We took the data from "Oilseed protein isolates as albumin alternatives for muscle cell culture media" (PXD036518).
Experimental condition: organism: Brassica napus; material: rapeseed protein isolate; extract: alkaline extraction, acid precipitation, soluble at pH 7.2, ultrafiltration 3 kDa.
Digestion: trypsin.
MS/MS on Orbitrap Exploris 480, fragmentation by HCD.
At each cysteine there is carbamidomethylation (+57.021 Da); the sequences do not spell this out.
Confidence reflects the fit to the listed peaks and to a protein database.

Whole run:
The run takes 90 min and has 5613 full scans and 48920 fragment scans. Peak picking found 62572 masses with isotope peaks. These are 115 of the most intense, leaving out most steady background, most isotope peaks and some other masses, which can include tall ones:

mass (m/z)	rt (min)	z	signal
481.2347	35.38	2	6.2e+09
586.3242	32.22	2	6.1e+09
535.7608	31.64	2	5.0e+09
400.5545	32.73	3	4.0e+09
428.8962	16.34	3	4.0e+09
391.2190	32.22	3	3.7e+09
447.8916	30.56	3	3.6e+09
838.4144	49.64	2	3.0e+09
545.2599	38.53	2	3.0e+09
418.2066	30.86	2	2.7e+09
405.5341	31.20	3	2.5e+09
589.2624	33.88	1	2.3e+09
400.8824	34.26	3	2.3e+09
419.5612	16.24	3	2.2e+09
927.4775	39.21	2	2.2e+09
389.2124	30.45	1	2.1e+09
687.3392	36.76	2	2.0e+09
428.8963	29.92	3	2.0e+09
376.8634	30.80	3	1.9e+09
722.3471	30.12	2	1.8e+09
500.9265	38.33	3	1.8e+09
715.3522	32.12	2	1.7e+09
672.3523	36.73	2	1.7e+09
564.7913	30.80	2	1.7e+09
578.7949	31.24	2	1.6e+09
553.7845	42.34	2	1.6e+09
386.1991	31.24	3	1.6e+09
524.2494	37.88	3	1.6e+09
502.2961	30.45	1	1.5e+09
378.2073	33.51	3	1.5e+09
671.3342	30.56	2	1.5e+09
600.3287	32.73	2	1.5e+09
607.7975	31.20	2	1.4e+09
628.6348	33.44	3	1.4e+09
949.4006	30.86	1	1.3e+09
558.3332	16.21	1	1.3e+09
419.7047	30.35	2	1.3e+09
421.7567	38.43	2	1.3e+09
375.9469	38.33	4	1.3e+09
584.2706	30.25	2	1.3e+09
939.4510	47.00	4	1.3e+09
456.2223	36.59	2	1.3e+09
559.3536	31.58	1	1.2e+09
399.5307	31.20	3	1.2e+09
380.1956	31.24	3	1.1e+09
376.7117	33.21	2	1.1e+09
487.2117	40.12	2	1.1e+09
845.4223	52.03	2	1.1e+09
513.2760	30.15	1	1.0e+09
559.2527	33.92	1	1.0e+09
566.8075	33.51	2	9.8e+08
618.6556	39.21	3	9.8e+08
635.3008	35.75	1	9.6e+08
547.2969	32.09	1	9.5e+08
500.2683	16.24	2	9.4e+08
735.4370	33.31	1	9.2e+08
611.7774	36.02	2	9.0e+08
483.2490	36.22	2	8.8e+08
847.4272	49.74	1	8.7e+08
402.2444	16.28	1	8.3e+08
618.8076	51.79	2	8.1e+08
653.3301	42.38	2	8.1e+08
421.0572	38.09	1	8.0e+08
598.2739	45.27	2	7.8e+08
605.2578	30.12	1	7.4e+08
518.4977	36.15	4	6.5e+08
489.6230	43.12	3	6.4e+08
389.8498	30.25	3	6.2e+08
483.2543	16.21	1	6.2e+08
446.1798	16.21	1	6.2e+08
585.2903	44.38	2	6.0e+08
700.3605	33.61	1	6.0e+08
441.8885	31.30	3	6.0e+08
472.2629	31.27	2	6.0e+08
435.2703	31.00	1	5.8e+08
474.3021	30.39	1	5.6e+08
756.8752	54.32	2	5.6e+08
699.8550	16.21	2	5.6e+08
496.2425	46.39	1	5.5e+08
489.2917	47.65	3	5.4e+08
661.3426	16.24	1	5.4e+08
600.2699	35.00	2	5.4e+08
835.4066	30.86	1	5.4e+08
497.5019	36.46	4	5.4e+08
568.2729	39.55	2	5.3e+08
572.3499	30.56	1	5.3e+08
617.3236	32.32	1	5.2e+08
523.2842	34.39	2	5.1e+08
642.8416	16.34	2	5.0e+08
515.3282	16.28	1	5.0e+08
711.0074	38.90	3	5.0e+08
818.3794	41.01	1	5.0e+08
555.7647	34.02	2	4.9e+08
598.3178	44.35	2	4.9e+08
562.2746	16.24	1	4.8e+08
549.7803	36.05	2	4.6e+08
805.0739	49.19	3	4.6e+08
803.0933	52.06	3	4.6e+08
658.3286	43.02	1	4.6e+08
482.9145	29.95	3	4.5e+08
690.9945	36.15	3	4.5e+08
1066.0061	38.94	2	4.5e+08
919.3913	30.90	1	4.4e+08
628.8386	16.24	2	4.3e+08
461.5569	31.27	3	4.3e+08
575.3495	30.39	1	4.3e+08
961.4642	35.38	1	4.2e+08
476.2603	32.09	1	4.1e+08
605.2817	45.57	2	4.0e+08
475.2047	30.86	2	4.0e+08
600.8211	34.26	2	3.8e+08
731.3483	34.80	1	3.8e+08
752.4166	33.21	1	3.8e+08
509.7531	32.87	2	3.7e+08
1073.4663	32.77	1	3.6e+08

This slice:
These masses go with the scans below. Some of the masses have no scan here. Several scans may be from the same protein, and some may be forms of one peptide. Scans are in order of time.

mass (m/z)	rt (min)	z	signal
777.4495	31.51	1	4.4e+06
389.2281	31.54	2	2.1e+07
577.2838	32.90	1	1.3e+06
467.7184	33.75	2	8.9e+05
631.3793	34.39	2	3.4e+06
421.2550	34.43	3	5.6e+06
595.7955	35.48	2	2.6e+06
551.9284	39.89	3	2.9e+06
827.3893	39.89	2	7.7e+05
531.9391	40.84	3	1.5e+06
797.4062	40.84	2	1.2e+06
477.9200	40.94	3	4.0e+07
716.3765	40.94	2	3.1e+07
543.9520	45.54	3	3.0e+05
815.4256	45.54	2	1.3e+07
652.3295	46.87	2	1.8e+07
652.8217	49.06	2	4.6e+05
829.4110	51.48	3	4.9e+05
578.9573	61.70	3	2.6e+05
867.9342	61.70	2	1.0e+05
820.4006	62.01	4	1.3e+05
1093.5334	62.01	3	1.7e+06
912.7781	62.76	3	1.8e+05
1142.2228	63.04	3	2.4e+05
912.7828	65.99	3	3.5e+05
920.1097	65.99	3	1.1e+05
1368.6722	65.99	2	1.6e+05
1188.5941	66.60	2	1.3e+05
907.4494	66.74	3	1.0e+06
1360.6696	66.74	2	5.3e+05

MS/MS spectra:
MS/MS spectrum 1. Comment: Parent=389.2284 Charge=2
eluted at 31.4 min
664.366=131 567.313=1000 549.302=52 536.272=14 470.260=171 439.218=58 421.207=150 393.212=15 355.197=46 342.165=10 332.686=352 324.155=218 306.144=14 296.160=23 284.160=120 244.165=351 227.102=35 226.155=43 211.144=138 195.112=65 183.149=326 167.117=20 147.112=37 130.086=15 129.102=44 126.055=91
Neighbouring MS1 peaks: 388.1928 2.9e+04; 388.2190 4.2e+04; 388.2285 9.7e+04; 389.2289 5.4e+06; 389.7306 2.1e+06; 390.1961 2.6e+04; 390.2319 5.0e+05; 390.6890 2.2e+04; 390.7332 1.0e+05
ID: LPPPEPK (99%)
Labelled peaks: 147.11 y1, 244.17 y2, 470.26 y4, 567.31 y5, 284.16 y5++, 664.37 y6, 332.69 y6++, 211.14 b2, 129.10 y1-H2O, 130.09 y1-NH3, 226.16 y2-H2O, 355.20 y3-H2O, 549.30 y5-H2O, 183.15 a2, 167.12 internal-PP-CO, 195.11 internal-PP, 227.10 internal-PE, 306.14 internal-PPE-H2O, 324.16 internal-PPE, 421.21 internal-PPPE

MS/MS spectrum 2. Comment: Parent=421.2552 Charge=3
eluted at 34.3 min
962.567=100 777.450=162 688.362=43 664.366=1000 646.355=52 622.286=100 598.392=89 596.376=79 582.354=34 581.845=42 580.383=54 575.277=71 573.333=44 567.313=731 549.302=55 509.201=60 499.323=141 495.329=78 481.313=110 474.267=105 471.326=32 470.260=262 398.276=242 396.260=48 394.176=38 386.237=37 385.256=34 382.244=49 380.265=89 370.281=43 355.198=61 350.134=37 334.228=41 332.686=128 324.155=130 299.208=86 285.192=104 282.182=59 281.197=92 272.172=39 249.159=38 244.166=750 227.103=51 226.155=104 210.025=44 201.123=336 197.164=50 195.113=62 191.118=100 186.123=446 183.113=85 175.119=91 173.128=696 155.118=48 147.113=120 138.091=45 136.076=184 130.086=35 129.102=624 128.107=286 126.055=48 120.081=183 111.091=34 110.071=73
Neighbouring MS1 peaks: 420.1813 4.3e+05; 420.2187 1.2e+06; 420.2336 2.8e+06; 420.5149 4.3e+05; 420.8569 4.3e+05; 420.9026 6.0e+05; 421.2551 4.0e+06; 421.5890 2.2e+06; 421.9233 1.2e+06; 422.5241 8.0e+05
Compared with scan 1, this peptide measures about 484.30 Da heavier. Shared peaks include that scan's y1, y2, y4, y5, y6 and y6++.
ID: VTVGKLPPPEPK (99%)
Labelled peaks: 147.11 y1, 244.17 y2, 470.26 y4, 567.31 y5, 664.37 y6, 332.69 y6++, 777.45 y7, 962.57 y9, 581.85 y11++, 201.12 b2, 598.39 b6, 129.10 y1-H2O, 130.09 y1-NH3, 226.16 y2-H2O, 355.20 y3-H2O, 549.30 y5-H2O, 646.36 y6-H2O, 573.33 y11-NH3++, 183.11 b2-H2O, 282.18 b3-H2O, 580.38 b6-H2O, 173.13 a2, 186.12 internal-GK, 195.11 internal-PP, 227.10 internal-PE, 285.19 internal-VGK, 299.21 internal-GKL, 324.16 internal-PPE, 386.24 internal-TVGK, 396.26 internal-GKLP, 398.28 internal-VGKL

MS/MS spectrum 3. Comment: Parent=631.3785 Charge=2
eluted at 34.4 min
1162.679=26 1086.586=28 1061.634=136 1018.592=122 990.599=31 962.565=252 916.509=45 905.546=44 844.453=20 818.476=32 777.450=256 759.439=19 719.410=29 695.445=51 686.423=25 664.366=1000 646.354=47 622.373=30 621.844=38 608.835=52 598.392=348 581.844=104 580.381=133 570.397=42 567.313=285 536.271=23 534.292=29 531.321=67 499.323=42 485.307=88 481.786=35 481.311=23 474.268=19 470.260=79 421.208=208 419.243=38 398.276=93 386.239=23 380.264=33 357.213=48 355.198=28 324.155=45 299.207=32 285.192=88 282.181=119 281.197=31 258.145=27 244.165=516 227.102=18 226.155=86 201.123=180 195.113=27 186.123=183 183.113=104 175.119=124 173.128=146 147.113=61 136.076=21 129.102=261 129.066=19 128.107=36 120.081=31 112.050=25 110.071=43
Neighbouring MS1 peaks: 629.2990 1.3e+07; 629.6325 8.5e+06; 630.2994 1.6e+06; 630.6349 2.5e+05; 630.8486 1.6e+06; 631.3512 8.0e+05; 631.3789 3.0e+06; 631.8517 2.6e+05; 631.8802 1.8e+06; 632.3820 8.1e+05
Same neutral mass as scan 2, at another charge and at about the same time. The peaks in common include that scan's y1, y2, y4, y5, y6, y7, y9 and y11++.
ID: VTVGKLPPPEPK (99%)
Labelled peaks: 147.11 y1, 244.17 y2, 470.26 y4, 567.31 y5, 664.37 y6, 777.45 y7, 905.55 y8, 962.57 y9, 481.79 y9++, 1061.63 y10, 531.32 y10++, 1162.68 y11, 581.84 y11++, 201.12 b2, 357.21 b4, 485.31 b5, 598.39 b6, 695.45 b7, 1018.59 b10, 129.10 y1-H2O, 226.16 y2-H2O, 355.20 y3-H2O, 646.35 y6-H2O, 759.44 y7-H2O, 183.11 b2-H2O, 282.18 b3-H2O, 580.38 b6-H2O, 173.13 a2, 570.40 a6, 990.60 a10, 622.37 p-H2O++, 186.12 internal-GK, 195.11 internal-PP, 227.10 internal-PE, 258.15 internal-TVG, 285.19 internal-VGK, 299.21 internal-GKL, 324.16 internal-PPE, 386.24 internal-TVGK, 398.28 internal-VGKL, 421.21 internal-PPPE

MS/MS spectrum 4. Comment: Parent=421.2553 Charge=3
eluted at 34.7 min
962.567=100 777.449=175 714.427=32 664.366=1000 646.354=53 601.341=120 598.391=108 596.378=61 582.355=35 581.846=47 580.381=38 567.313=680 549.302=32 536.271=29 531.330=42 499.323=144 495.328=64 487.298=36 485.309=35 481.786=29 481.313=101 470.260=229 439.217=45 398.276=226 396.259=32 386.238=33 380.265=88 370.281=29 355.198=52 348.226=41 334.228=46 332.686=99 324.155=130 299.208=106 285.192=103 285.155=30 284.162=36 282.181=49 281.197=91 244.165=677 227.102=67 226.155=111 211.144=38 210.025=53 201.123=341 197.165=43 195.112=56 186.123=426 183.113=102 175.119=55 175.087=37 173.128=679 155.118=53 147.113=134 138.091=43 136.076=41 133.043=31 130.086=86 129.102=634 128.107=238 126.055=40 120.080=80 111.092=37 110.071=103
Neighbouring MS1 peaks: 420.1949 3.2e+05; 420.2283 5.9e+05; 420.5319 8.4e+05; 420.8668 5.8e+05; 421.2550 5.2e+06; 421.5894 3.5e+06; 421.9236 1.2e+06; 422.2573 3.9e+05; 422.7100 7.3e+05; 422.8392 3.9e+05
The same precursor as scan 2 and at about the same time. Recurring here: that scan's y2, y4, y5, y6, y6++, y7, y9 and y11++.
ID: VTVGKLPPPEPK (99%)
Labelled peaks: 147.11 y1, 244.17 y2, 470.26 y4, 567.31 y5, 284.16 y5++, 664.37 y6, 332.69 y6++, 777.45 y7, 962.57 y9, 481.79 y9++, 581.85 y11++, 201.12 b2, 485.31 b5, 598.39 b6, 348.23 b7++, 129.10 y1-H2O, 130.09 y1-NH3, 226.16 y2-H2O, 355.20 y3-H2O, 549.30 y5-H2O, 646.35 y6-H2O, 183.11 b2-H2O, 282.18 b3-H2O, 580.38 b6-H2O, 173.13 a2, 186.12 internal-GK, 195.11 internal-PP, 211.14 internal-LP, 227.10 internal-PE, 285.19 internal-VGK, 299.21 internal-GKL, 324.16 internal-PPE, 386.24 internal-TVGK, 396.26 internal-GKLP, 398.28 internal-VGKL

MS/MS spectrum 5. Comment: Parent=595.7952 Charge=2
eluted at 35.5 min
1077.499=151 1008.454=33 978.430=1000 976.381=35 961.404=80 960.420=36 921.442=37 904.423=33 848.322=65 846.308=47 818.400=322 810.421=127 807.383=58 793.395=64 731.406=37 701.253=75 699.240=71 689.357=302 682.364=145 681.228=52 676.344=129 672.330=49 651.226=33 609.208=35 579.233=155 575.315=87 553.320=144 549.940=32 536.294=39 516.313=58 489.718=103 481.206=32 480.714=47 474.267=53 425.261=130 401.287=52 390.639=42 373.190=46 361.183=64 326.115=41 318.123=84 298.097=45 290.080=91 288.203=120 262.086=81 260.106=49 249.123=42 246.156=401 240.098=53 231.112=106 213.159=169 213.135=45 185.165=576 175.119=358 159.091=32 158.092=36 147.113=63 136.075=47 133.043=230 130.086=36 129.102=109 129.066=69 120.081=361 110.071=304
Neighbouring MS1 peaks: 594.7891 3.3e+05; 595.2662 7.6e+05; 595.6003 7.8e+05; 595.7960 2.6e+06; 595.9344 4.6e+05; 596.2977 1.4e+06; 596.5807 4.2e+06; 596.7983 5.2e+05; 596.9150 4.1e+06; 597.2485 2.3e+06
ID: IVCENTLDAR (99%)
Labelled peaks: 175.12 y1, 246.16 y2, 361.18 y3, 474.27 y4, 575.32 y5, 689.36 y6, 818.40 y7, 978.43 y8, 489.72 y8++, 1077.50 y9, 213.16 b2, 373.19 b3, 158.09 y1-NH3, 672.33 y6-NH3, 960.42 y8-H2O, 961.40 y8-NH3, 480.71 y8-H2O++, 481.21 y8-NH3++, 185.17 a2, 260.11 internal-VC, 262.09 internal-CE-CO, 290.08 internal-CE, 133.04 C(cam) immonium
Likely interfering peptide: HCHSEESNMCDLLR/3 at m/z 596.58, with 288.20 y2, 298.10 b2, 401.29 y3, 516.31 y4, 651.23 b5, 676.34 y5, 807.38 y6, 1008.45 y8

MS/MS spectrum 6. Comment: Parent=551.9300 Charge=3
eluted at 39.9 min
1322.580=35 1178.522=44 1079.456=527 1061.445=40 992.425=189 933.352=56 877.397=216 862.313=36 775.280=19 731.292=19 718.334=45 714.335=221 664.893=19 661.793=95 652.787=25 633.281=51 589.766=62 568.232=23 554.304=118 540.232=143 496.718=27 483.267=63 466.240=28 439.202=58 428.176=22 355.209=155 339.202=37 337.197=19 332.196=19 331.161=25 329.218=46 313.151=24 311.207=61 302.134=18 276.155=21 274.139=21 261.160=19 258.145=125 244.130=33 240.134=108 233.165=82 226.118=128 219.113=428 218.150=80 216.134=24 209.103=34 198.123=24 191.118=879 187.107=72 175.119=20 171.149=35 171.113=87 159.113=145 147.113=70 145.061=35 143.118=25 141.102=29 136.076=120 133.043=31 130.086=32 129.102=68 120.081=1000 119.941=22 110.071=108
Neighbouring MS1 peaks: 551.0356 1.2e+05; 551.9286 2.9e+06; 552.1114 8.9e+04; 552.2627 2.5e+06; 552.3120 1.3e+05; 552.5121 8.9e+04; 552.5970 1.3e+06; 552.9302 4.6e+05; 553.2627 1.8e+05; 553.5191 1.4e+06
ID: AFLGSVSDYCAQHAK (99%)
Labelled peaks: 147.11 y1, 218.15 y2, 355.21 y3, 483.27 y4, 554.30 y5, 714.34 y6, 877.40 y7, 439.20 y7++, 992.43 y8, 496.72 y8++, 1079.46 y9, 540.23 y9++, 1178.52 y10, 589.77 y10++, 633.28 y11++, 1322.58 y12, 661.79 y12++, 718.33 y13++, 219.11 b2, 332.20 b3, 129.10 y1-H2O, 130.09 y1-NH3, 337.20 y3-H2O, 466.24 y4-NH3, 1061.45 y9-H2O, 652.79 y12-H2O++, 191.12 a2, 143.12 internal-LG-CO, 145.06 internal-GS, 159.11 internal-SV-CO, 171.11 internal-LG, 187.11 internal-SV, 209.10 internal-HA, 226.12 internal-GSV-H2O, 233.17 internal-FL-CO, 240.13 internal-LGS-H2O, 244.13 internal-GSV, 258.15 internal-LGS, 261.16 internal-FL, 274.14 internal-SVS, 302.13 internal-VSD, 331.16 internal-GSVS, 110.07 H immonium, 120.08 F immonium, 133.04 C(cam) immonium, 136.08 Y immonium

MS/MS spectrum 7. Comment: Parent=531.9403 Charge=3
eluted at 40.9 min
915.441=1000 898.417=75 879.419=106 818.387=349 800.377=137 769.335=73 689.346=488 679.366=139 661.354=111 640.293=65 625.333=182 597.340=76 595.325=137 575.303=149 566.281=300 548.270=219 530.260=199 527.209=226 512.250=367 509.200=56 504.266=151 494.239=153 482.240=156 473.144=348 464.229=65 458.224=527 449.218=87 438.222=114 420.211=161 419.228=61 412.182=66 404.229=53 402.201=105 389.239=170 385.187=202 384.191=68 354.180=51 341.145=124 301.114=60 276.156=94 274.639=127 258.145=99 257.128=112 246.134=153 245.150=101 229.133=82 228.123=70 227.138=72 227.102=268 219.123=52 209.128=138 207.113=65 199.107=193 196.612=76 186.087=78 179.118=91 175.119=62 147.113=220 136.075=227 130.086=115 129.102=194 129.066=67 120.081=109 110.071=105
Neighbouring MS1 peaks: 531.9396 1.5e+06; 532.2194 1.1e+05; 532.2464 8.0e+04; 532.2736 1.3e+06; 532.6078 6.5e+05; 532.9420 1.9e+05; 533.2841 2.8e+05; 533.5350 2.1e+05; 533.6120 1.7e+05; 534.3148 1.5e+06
ID: K[Hex]FQLPENADLEK (90%)
Labelled peaks: 147.11 y1, 276.16 y2, 389.24 y3, 504.27 y4, 575.30 y5, 689.35 y6, 818.39 y7, 915.44 y8, 458.22 y8++, 438.22 b2, 566.28 b3, 679.37 b4, 129.10 y1-H2O, 130.09 y1-NH3, 258.15 y2-H2O, 800.38 y7-H2O, 898.42 y8-NH3, 449.22 y8-H2O++, 420.21 b2-H2O, 548.27 b3-H2O, 274.64 b3-H2O++, 661.35 b4-H2O, 186.09 internal-NA, 199.11 internal-PE-CO, 227.10 internal-PE, 301.11 internal-NAD, 341.15 internal-PEN, 412.18 internal-PENA, 527.21 internal-PENAD, 640.29 internal-PENADL, 120.08 F immonium

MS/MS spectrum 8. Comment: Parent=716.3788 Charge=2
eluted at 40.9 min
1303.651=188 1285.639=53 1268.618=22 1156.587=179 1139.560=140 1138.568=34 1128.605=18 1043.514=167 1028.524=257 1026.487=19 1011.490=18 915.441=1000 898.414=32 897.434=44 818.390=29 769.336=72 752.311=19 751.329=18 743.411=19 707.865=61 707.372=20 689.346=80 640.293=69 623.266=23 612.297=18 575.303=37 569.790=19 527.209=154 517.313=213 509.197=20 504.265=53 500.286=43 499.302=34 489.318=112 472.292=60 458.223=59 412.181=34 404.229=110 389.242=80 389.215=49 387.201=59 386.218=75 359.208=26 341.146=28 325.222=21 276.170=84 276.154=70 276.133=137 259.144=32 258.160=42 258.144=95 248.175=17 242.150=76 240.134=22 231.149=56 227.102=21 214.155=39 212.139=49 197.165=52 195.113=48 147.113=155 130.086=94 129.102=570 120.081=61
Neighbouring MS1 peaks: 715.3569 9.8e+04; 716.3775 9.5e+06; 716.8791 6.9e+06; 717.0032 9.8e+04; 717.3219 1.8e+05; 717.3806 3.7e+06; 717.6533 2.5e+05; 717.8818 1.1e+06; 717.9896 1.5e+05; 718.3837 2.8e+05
Compared with scan 7, the neutral mass is about 162.06 Da lighter. The peaks in common include scan 7's y2, y3, y4, y5, y6, y7, y8 and y8++. Moved by the same mass: scan 7's b2 to 276.17, b3 to 404.23, b4 to 517.31.
ID: KFQLPENADLEK (99%)
Labelled peaks: 147.11 y1, 276.15 y2, 389.24 y3, 504.27 y4, 575.30 y5, 689.35 y6, 818.39 y7, 915.44 y8, 458.22 y8++, 1028.52 y9, 1303.65 y11, 276.17 b2, 404.23 b3, 517.31 b4, 743.41 b6, 1043.51 b9, 1285.64 b11, 129.10 y1-H2O, 130.09 y1-NH3, 258.14 y2-H2O, 897.43 y8-H2O, 898.41 y8-NH3, 1011.49 y9-NH3, 258.16 b2-H2O, 259.14 b2-NH3, 386.22 b3-H2O, 387.20 b3-NH3, 499.30 b4-H2O, 500.29 b4-NH3, 1026.49 b9-NH3, 1268.62 b11-NH3, 248.18 a2, 489.32 a4, 707.37 p-H2O++, 707.87 p-NH3++, 214.16 internal-QL-CO, 227.10 internal-PE, 242.15 internal-QL, 276.13 internal-FQ, 341.15 internal-PEN, 389.22 internal-FQL, 412.18 internal-PENA, 527.21 internal-PENAD, 640.29 internal-PENADL, 120.08 F immonium

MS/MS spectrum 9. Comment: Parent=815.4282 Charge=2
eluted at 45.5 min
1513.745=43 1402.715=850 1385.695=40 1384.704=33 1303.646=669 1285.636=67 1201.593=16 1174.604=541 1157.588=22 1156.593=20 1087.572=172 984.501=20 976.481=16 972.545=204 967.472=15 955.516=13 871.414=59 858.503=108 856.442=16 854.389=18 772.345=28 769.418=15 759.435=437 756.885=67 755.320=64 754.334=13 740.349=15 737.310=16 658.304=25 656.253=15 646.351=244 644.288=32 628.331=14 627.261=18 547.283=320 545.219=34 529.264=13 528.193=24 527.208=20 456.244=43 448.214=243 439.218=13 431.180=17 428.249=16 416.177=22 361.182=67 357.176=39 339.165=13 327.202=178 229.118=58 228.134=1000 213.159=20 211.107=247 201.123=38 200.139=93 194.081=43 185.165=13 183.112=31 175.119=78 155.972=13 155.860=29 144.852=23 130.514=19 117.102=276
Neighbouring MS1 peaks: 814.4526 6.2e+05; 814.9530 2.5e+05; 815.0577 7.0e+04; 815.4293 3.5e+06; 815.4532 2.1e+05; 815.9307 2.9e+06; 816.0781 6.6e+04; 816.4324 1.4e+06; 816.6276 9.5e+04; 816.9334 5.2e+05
ID: VQVESDNVLVVSGER (99%)
Labelled peaks: 175.12 y1, 361.18 y3, 448.21 y4, 547.28 y5, 646.35 y6, 759.44 y7, 858.50 y8, 972.55 y9, 1087.57 y10, 1174.60 y11, 1303.65 y12, 1402.72 y13, 228.13 b2, 327.20 b3, 456.24 b4, 658.30 b6, 772.35 b7, 871.41 b8, 984.50 b9, 955.52 y9-NH3, 1156.59 y11-H2O, 1157.59 y11-NH3, 1285.64 y12-H2O, 1384.70 y13-H2O, 1385.70 y13-NH3, 1513.75 y14-NH3, 756.89 y14-H2O++, 211.11 b2-NH3, 439.22 b4-NH3, 754.33 b7-H2O, 755.32 b7-NH3, 854.39 b8-NH3, 967.47 b9-NH3, 200.14 a2, 428.25 a4, 185.17 internal-VL-CO, 201.12 internal-VE-CO, 213.16 internal-VL, 229.12 internal-VE, 339.17 internal-QVE-H2O, 357.18 internal-QVE, 416.18 internal-SDNV

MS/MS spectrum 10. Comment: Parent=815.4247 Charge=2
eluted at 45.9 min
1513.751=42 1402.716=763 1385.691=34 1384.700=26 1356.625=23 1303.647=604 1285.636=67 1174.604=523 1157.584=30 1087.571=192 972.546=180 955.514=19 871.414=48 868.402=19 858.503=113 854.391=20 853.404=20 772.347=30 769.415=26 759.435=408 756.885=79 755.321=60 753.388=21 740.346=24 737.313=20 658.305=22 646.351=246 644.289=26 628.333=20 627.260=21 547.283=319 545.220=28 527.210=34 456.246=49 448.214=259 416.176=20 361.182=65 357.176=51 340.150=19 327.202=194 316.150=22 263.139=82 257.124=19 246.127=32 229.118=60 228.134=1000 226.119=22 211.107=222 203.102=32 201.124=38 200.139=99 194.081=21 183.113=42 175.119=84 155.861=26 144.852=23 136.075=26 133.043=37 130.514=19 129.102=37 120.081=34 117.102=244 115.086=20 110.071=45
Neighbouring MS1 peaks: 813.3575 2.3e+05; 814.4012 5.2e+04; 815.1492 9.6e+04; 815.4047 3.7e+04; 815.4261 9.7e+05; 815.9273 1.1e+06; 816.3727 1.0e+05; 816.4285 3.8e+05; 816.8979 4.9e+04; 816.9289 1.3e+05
The same precursor as scan 9 and at about the same time. The peaks in common include scan 9's y6, y7, y8, y9, y10, y11, y12 and y13.
ID: VQVESDNVLVVSGER (99%)
Labelled peaks: 175.12 y1, 361.18 y3, 448.21 y4, 547.28 y5, 646.35 y6, 759.44 y7, 858.50 y8, 972.55 y9, 1087.57 y10, 1174.60 y11, 1303.65 y12, 1402.72 y13, 228.13 b2, 327.20 b3, 456.25 b4, 658.31 b6, 772.35 b7, 871.41 b8, 955.51 y9-NH3, 1157.58 y11-NH3, 1285.64 y12-H2O, 1384.70 y13-H2O, 1385.69 y13-NH3, 1513.75 y14-NH3, 756.89 y14-H2O++, 211.11 b2-NH3, 755.32 b7-NH3, 853.40 b8-H2O, 854.39 b8-NH3, 200.14 a2, 201.12 internal-VE-CO, 229.12 internal-VE, 316.15 internal-VES, 357.18 internal-QVE, 416.18 internal-SDNV

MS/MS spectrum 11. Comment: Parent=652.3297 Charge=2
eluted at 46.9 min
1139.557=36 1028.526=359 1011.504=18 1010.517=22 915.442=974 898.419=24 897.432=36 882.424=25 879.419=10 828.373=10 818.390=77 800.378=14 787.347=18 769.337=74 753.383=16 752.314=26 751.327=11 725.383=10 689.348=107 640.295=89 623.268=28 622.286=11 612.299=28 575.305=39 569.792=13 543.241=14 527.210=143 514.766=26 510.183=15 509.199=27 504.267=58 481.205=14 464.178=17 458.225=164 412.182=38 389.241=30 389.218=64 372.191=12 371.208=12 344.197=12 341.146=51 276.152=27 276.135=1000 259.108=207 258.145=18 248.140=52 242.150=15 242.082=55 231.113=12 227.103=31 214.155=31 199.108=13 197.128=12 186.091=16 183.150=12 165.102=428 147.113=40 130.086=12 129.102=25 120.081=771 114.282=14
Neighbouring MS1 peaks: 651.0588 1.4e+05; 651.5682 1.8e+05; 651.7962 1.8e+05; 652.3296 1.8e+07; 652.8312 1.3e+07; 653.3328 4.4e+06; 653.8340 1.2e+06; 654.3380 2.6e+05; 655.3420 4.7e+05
Against scan 8, the neutral mass is about 128.10 Da lighter. The peaks in common include that scan's y3, y4, y5, y6, y7, y8, y8++ and y9. Shifted by that mass: that scan's b3 to 276.14 (b2 here), b4 to 389.22 (b3 here).
ID: FQLPENADLEK (99%)
Labelled peaks: 147.11 y1, 389.24 y3, 504.27 y4, 575.31 y5, 689.35 y6, 818.39 y7, 915.44 y8, 458.23 y8++, 1028.53 y9, 514.77 y9++, 276.14 b2, 389.22 b3, 129.10 y1-H2O, 130.09 y1-NH3, 258.15 y2-H2O, 897.43 y8-H2O, 898.42 y8-NH3, 1010.52 y9-H2O, 1011.50 y9-NH3, 569.79 y10-H2O++, 259.11 b2-NH3, 371.21 b3-H2O, 372.19 b3-NH3, 248.14 a2, 199.11 internal-PE-CO, 214.16 internal-QL-CO, 227.10 internal-PE, 242.15 internal-QL, 341.15 internal-PEN, 412.18 internal-PENA, 527.21 internal-PENAD, 640.30 internal-PENADL, 120.08 F immonium

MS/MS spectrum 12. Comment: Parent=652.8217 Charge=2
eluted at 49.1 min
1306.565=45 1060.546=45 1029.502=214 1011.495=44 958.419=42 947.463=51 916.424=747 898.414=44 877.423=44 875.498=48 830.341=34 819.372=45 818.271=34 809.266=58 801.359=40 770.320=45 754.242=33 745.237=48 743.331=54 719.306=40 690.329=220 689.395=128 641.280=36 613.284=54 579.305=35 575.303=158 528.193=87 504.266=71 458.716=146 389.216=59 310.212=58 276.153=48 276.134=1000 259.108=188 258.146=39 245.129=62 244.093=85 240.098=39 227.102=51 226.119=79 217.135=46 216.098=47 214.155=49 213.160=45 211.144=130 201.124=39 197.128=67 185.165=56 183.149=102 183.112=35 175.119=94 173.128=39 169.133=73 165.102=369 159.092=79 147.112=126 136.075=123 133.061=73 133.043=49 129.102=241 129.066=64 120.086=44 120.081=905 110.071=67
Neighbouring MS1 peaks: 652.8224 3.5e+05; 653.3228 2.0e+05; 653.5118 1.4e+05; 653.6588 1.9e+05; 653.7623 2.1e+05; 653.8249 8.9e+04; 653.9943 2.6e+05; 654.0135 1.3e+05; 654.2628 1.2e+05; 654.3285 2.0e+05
Compared with scan 11, the neutral mass is about 0.98 Da heavier. Shared peaks include scan 11's b2, b3, y1, y4 and y5. Shifted by that mass, divided by the ion's charge: that scan's y6 to 690.33, y7 to 819.37, y8 to 916.42, y8++ to 458.72.
ID: FQLPEN[Deamidated]ADLEK (99%)
Labelled peaks: 147.11 y1, 276.15 y2, 504.27 y4, 575.30 y5, 690.33 y6, 819.37 y7, 916.42 y8, 458.72 y8++, 276.13 b2, 389.22 b3, 129.10 y1-H2O, 258.15 y2-H2O, 801.36 y7-H2O, 898.41 y8-H2O, 259.11 b2-NH3, 183.15 internal-LP-CO, 211.14 internal-LP, 227.10 internal-PE, 528.19 internal-PEN[Deamidated]AD, 641.28 internal-PEN[Deamidated]ADL, 120.08 F immonium

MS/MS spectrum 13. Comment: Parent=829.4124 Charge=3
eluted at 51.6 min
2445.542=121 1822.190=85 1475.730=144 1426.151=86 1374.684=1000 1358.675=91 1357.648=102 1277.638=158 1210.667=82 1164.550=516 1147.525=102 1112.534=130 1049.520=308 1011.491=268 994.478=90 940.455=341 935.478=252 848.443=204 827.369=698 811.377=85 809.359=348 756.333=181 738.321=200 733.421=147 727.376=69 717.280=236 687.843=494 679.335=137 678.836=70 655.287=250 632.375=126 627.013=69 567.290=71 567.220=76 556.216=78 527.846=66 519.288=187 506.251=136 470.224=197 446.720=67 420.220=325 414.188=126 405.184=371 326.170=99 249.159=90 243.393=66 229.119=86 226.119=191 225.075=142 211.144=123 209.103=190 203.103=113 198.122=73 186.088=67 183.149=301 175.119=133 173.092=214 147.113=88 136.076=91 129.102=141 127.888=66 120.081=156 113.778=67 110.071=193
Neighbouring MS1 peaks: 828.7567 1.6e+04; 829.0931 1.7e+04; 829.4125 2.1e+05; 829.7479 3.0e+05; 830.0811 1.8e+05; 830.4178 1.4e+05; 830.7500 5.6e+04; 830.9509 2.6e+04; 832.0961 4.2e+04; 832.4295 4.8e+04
ID: AHTDMVTAIATPIDNSDTIVSASR (99%)
Labelled peaks: 175.12 y1, 420.22 y4, 519.29 y5, 632.38 y6, 733.42 y7, 848.44 y8, 935.48 y9, 1049.52 y10, 1164.55 y11, 1277.64 y12, 1374.68 y13, 687.84 y13++, 1475.73 y14, 209.10 b2, 556.22 b5, 655.29 b6, 756.33 b7, 827.37 b8, 414.19 b8++, 940.46 b9, 1011.49 b10, 506.25 b10++, 1112.53 b11, 1147.53 y11-NH3, 1357.65 y13-NH3, 678.84 y13-H2O++, 679.34 y13-NH3++, 738.32 b7-H2O, 809.36 b8-H2O, 405.18 b8-H2O++, 811.38 b16-NH3++, 173.09 internal-TA, 183.15 internal-PI-CO, 211.14 internal-PI, 229.12 internal-ID, 326.17 internal-PID, 110.07 H immonium

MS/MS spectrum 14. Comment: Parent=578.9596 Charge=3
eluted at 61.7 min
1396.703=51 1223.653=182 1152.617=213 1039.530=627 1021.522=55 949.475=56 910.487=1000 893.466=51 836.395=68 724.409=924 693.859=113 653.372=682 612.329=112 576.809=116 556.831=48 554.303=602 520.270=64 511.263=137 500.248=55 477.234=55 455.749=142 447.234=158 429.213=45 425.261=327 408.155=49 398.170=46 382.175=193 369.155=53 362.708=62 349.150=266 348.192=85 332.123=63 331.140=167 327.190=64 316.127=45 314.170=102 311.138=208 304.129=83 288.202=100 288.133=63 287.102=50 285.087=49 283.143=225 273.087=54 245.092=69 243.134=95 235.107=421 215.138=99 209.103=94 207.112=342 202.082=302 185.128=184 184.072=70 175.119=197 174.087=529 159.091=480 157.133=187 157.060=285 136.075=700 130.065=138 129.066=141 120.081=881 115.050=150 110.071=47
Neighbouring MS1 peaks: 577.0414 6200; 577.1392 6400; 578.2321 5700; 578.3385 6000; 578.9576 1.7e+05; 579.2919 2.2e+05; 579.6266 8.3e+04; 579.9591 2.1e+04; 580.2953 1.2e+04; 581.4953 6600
ID: NSFYALEWAVEHLR (99%)
Labelled peaks: 175.12 y1, 288.20 y2, 425.26 y3, 554.30 y4, 653.37 y5, 327.19 y5++, 724.41 y6, 362.71 y6++, 910.49 y7, 455.75 y7++, 1039.53 y8, 520.27 y8++, 1152.62 y9, 576.81 y9++, 1223.65 y10, 612.33 y10++, 693.86 y11++, 202.08 b2, 349.15 b3, 893.47 y7-NH3, 447.23 y7-NH3++, 1021.52 y8-H2O, 511.26 y8-H2O++, 184.07 b2-H2O, 331.14 b3-H2O, 332.12 b3-NH3, 174.09 a2, 157.13 internal-AL-CO, 185.13 internal-AL, 207.11 internal-SF-CO, 215.14 internal-LE-CO, 235.11 internal-SF, 243.13 internal-LE, 283.14 internal-FY-CO, 288.13 internal-EW-CO, 311.14 internal-FY, 314.17 internal-ALE, 316.13 internal-EW, 348.19 internal-YAL, 382.18 internal-FYA, 398.17 internal-SFY, 429.21 internal-LEW, 477.23 internal-YALE, 500.25 internal-ALEW, 110.07 H immonium, 120.08 F immonium, 136.08 Y immonium, 159.09 W immonium

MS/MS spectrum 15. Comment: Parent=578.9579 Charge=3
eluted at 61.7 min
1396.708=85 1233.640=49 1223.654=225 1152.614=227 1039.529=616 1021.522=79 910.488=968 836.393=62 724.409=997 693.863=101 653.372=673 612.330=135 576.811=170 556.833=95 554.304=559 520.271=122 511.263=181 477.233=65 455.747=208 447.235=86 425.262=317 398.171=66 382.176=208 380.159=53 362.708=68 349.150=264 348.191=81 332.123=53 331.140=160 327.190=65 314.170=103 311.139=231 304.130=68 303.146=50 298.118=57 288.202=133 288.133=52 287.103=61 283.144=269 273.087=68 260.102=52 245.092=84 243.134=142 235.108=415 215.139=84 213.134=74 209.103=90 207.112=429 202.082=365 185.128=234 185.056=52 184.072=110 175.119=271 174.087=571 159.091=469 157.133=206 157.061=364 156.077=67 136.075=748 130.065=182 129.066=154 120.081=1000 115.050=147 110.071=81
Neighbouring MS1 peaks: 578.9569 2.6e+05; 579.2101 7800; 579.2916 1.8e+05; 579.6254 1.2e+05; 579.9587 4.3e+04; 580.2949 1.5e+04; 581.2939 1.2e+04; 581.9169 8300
Same precursor as scan 14 and at about the same time. Shared peaks include scan 14's y7++, y8, y8++, y9, y9++, y10, y10++ and y11++.
ID: NSFYALEWAVEHLR (99%)
Labelled peaks: 175.12 y1, 288.20 y2, 425.26 y3, 213.13 y3++, 554.30 y4, 653.37 y5, 327.19 y5++, 724.41 y6, 362.71 y6++, 910.49 y7, 455.75 y7++, 1039.53 y8, 520.27 y8++, 1152.61 y9, 576.81 y9++, 1223.65 y10, 612.33 y10++, 693.86 y11++, 202.08 b2, 349.15 b3, 447.24 y7-NH3++, 1021.52 y8-H2O, 511.26 y8-H2O++, 184.07 b2-H2O, 185.06 b2-NH3, 331.14 b3-H2O, 332.12 b3-NH3, 174.09 a2, 157.13 internal-AL-CO, 185.13 internal-AL, 207.11 internal-SF-CO, 215.14 internal-LE-CO, 235.11 internal-SF, 243.13 internal-LE, 283.14 internal-FY-CO, 311.14 internal-FY, 314.17 internal-ALE, 348.19 internal-YAL, 380.16 internal-SFY-H2O, 382.18 internal-FYA, 398.17 internal-SFY, 477.23 internal-YALE, 110.07 H immonium, 120.08 F immonium, 136.08 Y immonium, 159.09 W immonium

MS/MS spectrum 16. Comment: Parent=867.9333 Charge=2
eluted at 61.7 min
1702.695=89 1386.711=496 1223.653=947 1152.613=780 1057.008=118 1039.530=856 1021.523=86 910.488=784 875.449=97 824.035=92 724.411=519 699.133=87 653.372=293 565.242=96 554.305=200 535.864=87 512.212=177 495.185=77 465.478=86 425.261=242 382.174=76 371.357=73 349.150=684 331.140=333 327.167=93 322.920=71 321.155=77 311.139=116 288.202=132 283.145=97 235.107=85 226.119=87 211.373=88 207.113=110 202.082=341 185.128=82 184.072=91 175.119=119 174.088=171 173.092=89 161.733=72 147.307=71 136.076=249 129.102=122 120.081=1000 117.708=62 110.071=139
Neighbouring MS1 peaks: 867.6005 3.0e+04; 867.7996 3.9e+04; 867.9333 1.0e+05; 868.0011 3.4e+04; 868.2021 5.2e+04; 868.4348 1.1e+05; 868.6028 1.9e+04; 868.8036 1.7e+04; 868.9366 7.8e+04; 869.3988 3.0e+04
Same neutral mass as scan 15, at another charge and at about the same time. The peaks in common include scan 15's y3, y4, y5, y6, y7, y8, y9 and y10.
ID: NSFYALEWAVEHLR (99%)
Labelled peaks: 175.12 y1, 288.20 y2, 425.26 y3, 554.31 y4, 653.37 y5, 724.41 y6, 910.49 y7, 1039.53 y8, 1152.61 y9, 1223.65 y10, 1386.71 y11, 202.08 b2, 349.15 b3, 512.21 b4, 1021.52 y8-H2O, 184.07 b2-H2O, 331.14 b3-H2O, 495.19 b4-NH3, 565.24 b5-H2O, 174.09 a2, 321.16 a3, 185.13 internal-AL, 207.11 internal-SF-CO, 235.11 internal-SF, 283.15 internal-FY-CO, 311.14 internal-FY, 382.17 internal-FYA, 110.07 H immonium, 120.08 F immonium, 136.08 Y immonium

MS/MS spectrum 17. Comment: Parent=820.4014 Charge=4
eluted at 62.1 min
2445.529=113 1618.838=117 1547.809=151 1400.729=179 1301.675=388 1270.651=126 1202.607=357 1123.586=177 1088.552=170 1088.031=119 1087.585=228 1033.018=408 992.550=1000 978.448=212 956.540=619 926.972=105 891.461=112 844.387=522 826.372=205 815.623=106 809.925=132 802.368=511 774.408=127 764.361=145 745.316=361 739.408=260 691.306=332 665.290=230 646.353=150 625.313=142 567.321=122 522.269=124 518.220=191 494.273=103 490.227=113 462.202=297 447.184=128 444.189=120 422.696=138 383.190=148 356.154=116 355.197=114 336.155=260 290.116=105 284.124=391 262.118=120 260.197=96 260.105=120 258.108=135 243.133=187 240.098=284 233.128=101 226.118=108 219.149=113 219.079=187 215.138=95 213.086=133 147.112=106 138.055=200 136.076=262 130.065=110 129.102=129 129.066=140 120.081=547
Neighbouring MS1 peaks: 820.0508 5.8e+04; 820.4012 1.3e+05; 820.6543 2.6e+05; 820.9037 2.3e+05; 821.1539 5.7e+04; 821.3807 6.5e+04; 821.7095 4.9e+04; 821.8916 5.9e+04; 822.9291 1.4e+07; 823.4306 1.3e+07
ID: AM[Oxidation]AATPADVIEQPDAYAFVVDMPGIKGDEIK (99%)
Labelled peaks: 147.11 y1, 260.20 y2, 956.54 y9, 1087.59 y10, 1202.61 y11, 1301.68 y12, 1400.73 y13, 1547.81 y14, 774.41 y14++, 1618.84 y15, 809.93 y15++, 891.46 y16++, 926.97 y17++, 1033.02 y19++, 219.08 b2, 290.12 b3, 462.20 b5, 745.32 b8, 844.39 b9, 129.10 y1-H2O, 1088.03 y20-H2O++, 226.12 b3-CH4SO, 444.19 b5-H2O, 826.37 b9-H2O, 262.12 a3, 213.09 internal-PD, 215.14 internal-IE-CO, 240.10 internal-EQ-H2O, 243.13 internal-IE, 258.11 internal-EQ, 284.12 internal-PAD, 383.19 internal-PADV, 447.18 internal-PDAY, 518.22 internal-PDAYA, 625.31 internal-PADVIE, 665.29 internal-PDAYAF, 120.08 F immonium, 136.08 Y immonium

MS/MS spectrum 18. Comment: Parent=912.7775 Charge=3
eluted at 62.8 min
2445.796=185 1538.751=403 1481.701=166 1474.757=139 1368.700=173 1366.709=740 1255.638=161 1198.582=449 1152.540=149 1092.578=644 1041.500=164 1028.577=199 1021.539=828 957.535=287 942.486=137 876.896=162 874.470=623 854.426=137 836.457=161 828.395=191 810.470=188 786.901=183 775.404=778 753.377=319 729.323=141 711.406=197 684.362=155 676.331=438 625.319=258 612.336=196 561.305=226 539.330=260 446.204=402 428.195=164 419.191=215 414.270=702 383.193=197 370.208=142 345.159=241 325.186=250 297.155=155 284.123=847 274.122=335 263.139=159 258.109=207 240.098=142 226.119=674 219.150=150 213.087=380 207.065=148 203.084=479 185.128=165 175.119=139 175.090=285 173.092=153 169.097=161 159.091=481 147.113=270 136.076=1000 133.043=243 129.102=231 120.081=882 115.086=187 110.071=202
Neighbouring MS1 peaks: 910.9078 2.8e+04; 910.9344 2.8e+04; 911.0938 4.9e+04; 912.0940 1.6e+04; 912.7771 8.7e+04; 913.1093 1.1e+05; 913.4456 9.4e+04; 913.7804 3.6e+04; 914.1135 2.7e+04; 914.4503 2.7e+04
ID: AMAATPADVIEQPDAYAFVVDM[Oxidation]PGIK (99%)
Labelled peaks: 147.11 y1, 414.27 y4, 561.31 y5, 676.33 y6, 775.40 y7, 874.47 y8, 1021.54 y9, 1092.58 y10, 1255.64 y11, 1538.75 y14, 203.08 b2, 274.12 b3, 345.16 b4, 446.20 b5, 729.32 b8, 828.40 b9, 1198.58 b12, 1481.70 b15, 129.10 y1-H2O, 612.34 y6-CH4SO, 711.41 y7-CH4SO, 810.47 y8-CH4SO, 957.54 y9-CH4SO, 1028.58 y10-CH4SO, 1474.76 y14-CH4SO, 428.20 b5-H2O, 175.09 a2, 169.10 internal-PA, 173.09 internal-AT, 213.09 internal-PD, 226.12 internal-QP, 240.10 internal-EQ-H2O, 258.11 internal-EQ, 284.12 internal-PAD, 383.19 internal-PADV, 625.32 internal-PADVIE, 120.08 F immonium, 136.08 Y immonium

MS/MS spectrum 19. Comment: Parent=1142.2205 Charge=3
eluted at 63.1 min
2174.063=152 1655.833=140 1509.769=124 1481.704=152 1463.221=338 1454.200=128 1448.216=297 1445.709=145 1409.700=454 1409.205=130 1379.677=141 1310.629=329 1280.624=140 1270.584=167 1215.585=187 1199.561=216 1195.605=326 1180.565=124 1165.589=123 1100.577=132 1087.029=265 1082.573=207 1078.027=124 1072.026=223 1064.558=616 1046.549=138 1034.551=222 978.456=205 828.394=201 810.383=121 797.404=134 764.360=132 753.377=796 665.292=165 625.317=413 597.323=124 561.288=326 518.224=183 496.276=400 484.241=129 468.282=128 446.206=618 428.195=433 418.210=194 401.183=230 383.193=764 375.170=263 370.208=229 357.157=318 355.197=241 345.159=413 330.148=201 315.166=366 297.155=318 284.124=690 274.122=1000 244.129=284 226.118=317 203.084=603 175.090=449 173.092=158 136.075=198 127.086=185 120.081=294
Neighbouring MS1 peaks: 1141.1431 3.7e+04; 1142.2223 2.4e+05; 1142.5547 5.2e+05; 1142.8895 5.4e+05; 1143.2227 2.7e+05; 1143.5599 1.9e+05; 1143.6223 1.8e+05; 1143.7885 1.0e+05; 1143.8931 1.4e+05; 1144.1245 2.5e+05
ID: AMAATPADVIEQPDAYAFVVDMPGIKGDEIK[Hex] (25%); AMAATPADVIEQPDAYAFVVDMPGIK[Hex]GDEIK (10%); something else (65%)
Labelled peaks (first sequence): 625.32 y10++, 203.08 b2, 274.12 b3, 345.16 b4, 446.21 b5, 828.39 b9, 1481.70 b15, 1100.58 y9-H2O, 1445.71 y12-H2O, 428.20 b5-H2O, 810.38 b9-H2O, 1180.57 b12-H2O, 175.09 a2, 418.21 a5, 226.12 internal-AAT-H2O, 244.13 internal-AAT, 284.12 internal-PAD, 375.17 internal-MAAT, 383.19 internal-PADV, 496.28 internal-PADVI, 518.22 internal-PDAYA, 665.29 internal-PDAYAF, 120.08 F immonium, 136.08 Y immonium

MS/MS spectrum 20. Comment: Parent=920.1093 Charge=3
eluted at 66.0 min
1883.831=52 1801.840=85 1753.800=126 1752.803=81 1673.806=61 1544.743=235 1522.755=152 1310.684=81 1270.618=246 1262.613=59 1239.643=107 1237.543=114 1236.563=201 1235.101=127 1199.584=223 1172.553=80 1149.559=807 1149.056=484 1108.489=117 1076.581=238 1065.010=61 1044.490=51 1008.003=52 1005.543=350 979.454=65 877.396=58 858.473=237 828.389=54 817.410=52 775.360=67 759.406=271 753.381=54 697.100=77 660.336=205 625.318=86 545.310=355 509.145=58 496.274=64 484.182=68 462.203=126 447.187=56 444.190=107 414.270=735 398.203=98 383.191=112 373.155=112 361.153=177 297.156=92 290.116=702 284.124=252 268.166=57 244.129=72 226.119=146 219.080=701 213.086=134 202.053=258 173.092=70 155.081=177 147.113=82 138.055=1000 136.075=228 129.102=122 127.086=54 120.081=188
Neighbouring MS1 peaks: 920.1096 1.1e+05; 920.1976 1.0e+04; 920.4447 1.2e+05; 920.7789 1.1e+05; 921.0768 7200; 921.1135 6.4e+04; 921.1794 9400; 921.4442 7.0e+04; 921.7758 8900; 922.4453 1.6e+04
Against scan 17, the neutral mass is about 520.27 Da lighter. Recurring here: that scan's b2, b3, b5 and y1.
ID: AM[Oxidation]AATPADVIEQPDAYAFVVDMPGIK, carrying a sodium ion in place of a proton (+21.982 Da) at an undetermined site (90%)
Labelled peaks: 147.11 y1, 414.27 y4, 545.31 y5, 660.34 y6, 759.41 y7, 858.47 y8, 1005.54 y9, 1076.58 y10, 1239.64 y11, 1310.68 y12, 1522.76 y14, 1065.01 y19++, 1149.06 y21++, 1199.58 y22++, 1235.10 y23++, 1270.62 y24++, 219.08 b2, 290.12 b3, 361.15 b4, 462.20 b5, 979.45 b10, 1108.49 b11, 1236.56 b12, 129.10 y1-H2O, 155.08 b2-CH4SO, 226.12 b3-CH4SO, 297.16 b4-CH4SO, 398.20 b5-CH4SO, 444.19 b5-H2O, 1044.49 b11-CH4SO, 1172.55 b12-CH4SO, 173.09 internal-AT, 213.09 internal-PD, 244.13 internal-AAT, 268.17 internal-PGI, 284.12 internal-PDA, 447.19 internal-PDAY, 120.08 F immonium, 136.08 Y immonium, 1149.56 y21++ 13C

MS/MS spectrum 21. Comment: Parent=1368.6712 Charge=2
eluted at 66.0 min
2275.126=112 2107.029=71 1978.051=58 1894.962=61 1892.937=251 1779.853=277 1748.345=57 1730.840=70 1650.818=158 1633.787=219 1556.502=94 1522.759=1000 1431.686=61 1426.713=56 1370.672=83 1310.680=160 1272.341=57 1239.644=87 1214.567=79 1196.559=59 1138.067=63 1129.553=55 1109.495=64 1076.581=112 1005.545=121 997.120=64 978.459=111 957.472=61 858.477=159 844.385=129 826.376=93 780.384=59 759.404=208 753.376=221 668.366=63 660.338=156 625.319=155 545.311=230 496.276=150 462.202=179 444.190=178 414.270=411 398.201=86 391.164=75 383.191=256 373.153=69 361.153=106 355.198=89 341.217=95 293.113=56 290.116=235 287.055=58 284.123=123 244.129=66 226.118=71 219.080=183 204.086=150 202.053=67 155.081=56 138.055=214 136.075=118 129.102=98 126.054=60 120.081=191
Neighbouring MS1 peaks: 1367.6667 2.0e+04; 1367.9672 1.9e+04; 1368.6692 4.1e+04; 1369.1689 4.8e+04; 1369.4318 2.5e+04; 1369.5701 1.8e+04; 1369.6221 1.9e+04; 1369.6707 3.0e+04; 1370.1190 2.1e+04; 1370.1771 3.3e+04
Compared with scan 20, the neutral mass is about 21.98 Da lighter. The peaks in common include that scan's y6, y7, y8, y9, y10, y11, y12 and y14. Moved by the same mass, divided by the ion's charge: scan 20's b10 to 957.47, b12 to 1214.57, y21++ to 1138.07.
ID: AM[Oxidation]AATPADVIEQPDAYAFVVDMPGIK (99%)
Labelled peaks: 414.27 y4, 545.31 y5, 660.34 y6, 759.40 y7, 858.48 y8, 1005.55 y9, 1076.58 y10, 1239.64 y11, 1310.68 y12, 1522.76 y14, 1650.82 y15, 1779.85 y16, 1892.94 y17, 2107.03 y19, 2275.13 y21, 1138.07 y21++, 219.08 b2, 290.12 b3, 361.15 b4, 462.20 b5, 844.39 b9, 957.47 b10, 1214.57 b12, 129.10 y1-H2O, 753.38 y14-NH3++, 1633.79 y15-NH3, 1129.55 y21-NH3++, 155.08 b2-CH4SO, 226.12 b3-CH4SO, 398.20 b5-CH4SO, 444.19 b5-H2O, 780.38 b9-CH4SO, 826.38 b9-H2O, 1196.56 b12-H2O, 244.13 internal-AAT, 284.12 internal-PAD, 383.19 internal-PADV, 391.16 internal-M[Oxidation]AAT, 496.28 internal-PADVI, 625.32 internal-PADVIE, 120.08 F immonium, 136.08 Y immonium

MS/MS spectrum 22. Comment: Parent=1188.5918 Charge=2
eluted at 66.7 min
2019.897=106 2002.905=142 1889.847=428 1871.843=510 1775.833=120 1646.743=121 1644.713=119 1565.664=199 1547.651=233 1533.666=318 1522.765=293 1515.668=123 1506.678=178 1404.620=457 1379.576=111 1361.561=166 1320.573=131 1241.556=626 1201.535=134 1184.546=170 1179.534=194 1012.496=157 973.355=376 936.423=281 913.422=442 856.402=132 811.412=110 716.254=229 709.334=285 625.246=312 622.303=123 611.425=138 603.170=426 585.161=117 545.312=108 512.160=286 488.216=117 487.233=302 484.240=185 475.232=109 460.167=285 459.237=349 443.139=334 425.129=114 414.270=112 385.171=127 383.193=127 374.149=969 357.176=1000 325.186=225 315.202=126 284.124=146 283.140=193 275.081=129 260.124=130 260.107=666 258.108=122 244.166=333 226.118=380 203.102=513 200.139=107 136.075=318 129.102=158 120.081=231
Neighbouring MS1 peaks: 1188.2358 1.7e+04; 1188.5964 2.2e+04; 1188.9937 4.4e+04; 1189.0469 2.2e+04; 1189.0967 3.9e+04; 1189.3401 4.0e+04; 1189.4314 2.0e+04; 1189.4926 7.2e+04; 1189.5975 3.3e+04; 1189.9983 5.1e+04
Compared with scan 21, the neutral mass is about 360.16 Da lighter. The peaks in common include that scan's y4, y5 and y14.
ID: TPADVIEQPDAYAFVVDMPGIK (60%); something else (40%)
Labelled peaks: 414.27 y4, 545.31 y5, 1522.77 y14, 385.17 b4, 484.24 b5, 129.10 y1-H2O, 357.18 a4, 120.08 F immonium, 136.08 Y immonium

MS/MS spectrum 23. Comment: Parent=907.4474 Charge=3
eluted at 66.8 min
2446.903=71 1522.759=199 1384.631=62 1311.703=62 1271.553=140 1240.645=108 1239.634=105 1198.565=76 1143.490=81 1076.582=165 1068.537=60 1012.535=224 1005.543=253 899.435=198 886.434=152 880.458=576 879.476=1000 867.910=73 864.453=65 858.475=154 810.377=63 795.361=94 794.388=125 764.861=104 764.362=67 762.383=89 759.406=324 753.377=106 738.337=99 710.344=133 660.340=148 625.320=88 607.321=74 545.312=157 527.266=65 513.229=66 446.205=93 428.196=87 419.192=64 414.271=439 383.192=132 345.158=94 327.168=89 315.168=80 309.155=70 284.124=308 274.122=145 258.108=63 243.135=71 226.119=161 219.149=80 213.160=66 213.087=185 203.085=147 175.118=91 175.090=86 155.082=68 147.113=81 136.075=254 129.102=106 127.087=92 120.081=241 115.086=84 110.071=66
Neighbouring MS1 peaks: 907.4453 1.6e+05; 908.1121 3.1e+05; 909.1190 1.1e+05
Relative to scan 18, the neutral mass is about 15.99 Da lighter. Recurring here: that scan's b2, b3, b4, b5, y1 and y4. Shifted by that mass: scan 18's y5 to 545.31, y6 to 660.34, y7 to 759.41, y8 to 858.48, y9 to 1005.54.
ID: AMAATPADVIEQPDAYAFVVDMPGIK (99%)
Labelled peaks: 147.11 y1, 414.27 y4, 545.31 y5, 660.34 y6, 759.41 y7, 858.48 y8, 1005.54 y9, 1076.58 y10, 1239.63 y11, 1522.76 y14, 203.09 b2, 274.12 b3, 345.16 b4, 446.21 b5, 129.10 y1-H2O, 753.38 y14-NH3++, 428.20 b5-H2O, 810.38 b9-H2O, 175.09 a2, 284.12 internal-PAD, 383.19 internal-PADV, 625.32 internal-PADVIE, 120.08 F immonium, 136.08 Y immonium, 1240.65 y11 13C

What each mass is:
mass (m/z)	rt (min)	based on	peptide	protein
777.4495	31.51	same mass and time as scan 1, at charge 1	LPPPEPK	hypothetical protein (I7DDY9)
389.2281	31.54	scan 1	LPPPEPK	hypothetical protein (I7DDY9)
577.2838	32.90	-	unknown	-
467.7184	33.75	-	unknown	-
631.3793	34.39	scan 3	VTVGKLPPPEPK	hypothetical protein (I7DDY9)
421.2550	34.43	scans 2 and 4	VTVGKLPPPEPK	hypothetical protein (I7DDY9)
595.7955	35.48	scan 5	IVCENTLDAR	thioglucosidase (A0ABQ8DWA5)
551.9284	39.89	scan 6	AFLGSVSDYCAQHAK	hypothetical protein (A0A816Z259)
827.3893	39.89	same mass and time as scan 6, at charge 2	AFLGSVSDYCAQHAK	hypothetical protein (A0A816Z259)
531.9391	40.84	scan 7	K[Hex]FQLPENADLEK	hypothetical protein (I7DDY9)
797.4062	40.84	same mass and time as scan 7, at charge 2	K[Hex]FQLPENADLEK	hypothetical protein (I7DDY9)
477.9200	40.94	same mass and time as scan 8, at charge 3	KFQLPENADLEK	hypothetical protein (I7DDY9)
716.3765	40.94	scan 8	KFQLPENADLEK	hypothetical protein (I7DDY9)
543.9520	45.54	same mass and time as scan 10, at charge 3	VQVESDNVLVVSGER	hypothetical protein (I7DDY9)
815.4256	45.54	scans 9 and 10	VQVESDNVLVVSGER	hypothetical protein (I7DDY9)
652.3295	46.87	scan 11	FQLPENADLEK	hypothetical protein (I7DDY9)
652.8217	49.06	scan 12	FQLPEN[Deamidated]ADLEK	hypothetical protein (I7DDY9)
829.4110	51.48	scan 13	AHTDMVTAIATPIDNSDTIVSASR	GB1
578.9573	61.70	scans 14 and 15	NSFYALEWAVEHLR	hypothetical protein (A0A816Z259)
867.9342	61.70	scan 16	NSFYALEWAVEHLR	hypothetical protein (A0A816Z259)
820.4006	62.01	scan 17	AM[Oxidation]AATPADVIEQPDAYAFVVDMPGIKGDEIK	hypothetical protein (I7DDY9)
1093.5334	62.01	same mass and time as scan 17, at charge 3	AM[Oxidation]AATPADVIEQPDAYAFVVDMPGIKGDEIK	hypothetical protein (I7DDY9)
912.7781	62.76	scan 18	AMAATPADVIEQPDAYAFVVDM[Oxidation]PGIK	hypothetical protein (I7DDY9)
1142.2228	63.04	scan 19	AMAATPADVIEQPDAYAFVVDMPGIKGDEIK[Hex] (only a guess)	hypothetical protein (I7DDY9), if the peptide is right
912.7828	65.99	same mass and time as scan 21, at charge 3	AM[Oxidation]AATPADVIEQPDAYAFVVDMPGIK	hypothetical protein (I7DDY9)
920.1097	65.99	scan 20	AM[Oxidation]AATPADVIEQPDAYAFVVDMPGIK with a sodium ion in place of a proton (+21.982 Da); the site is not settled	hypothetical protein (I7DDY9)
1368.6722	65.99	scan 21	AM[Oxidation]AATPADVIEQPDAYAFVVDMPGIK	hypothetical protein (I7DDY9)
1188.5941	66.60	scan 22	TPADVIEQPDAYAFVVDMPGIK (uncertain)	hypothetical protein (I7DDY9), if the peptide is right
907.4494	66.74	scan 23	AMAATPADVIEQPDAYAFVVDMPGIK	hypothetical protein (I7DDY9)
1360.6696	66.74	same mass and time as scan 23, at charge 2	AMAATPADVIEQPDAYAFVVDMPGIK	hypothetical protein (I7DDY9)

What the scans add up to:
- Scans 1, 2, 3, 4, 7, 8, 9, 10, 11, 12, 17, 18, 20, 21 and 23: 7 peptides of hypothetical protein (DARMORV10_A10P25740.1, I7DDY9). These scans cover residues 40-85, 110-121 and 133-144 of its 154 residues. Scans 19 and 22 may belong here too.
- Scans 6, 14, 15 and 16: 2 peptides of hypothetical protein (DARMORV10_A07P24140.1, A0A816Z259). These scans cover residues 37-50 and 163-177 of its 201 residues.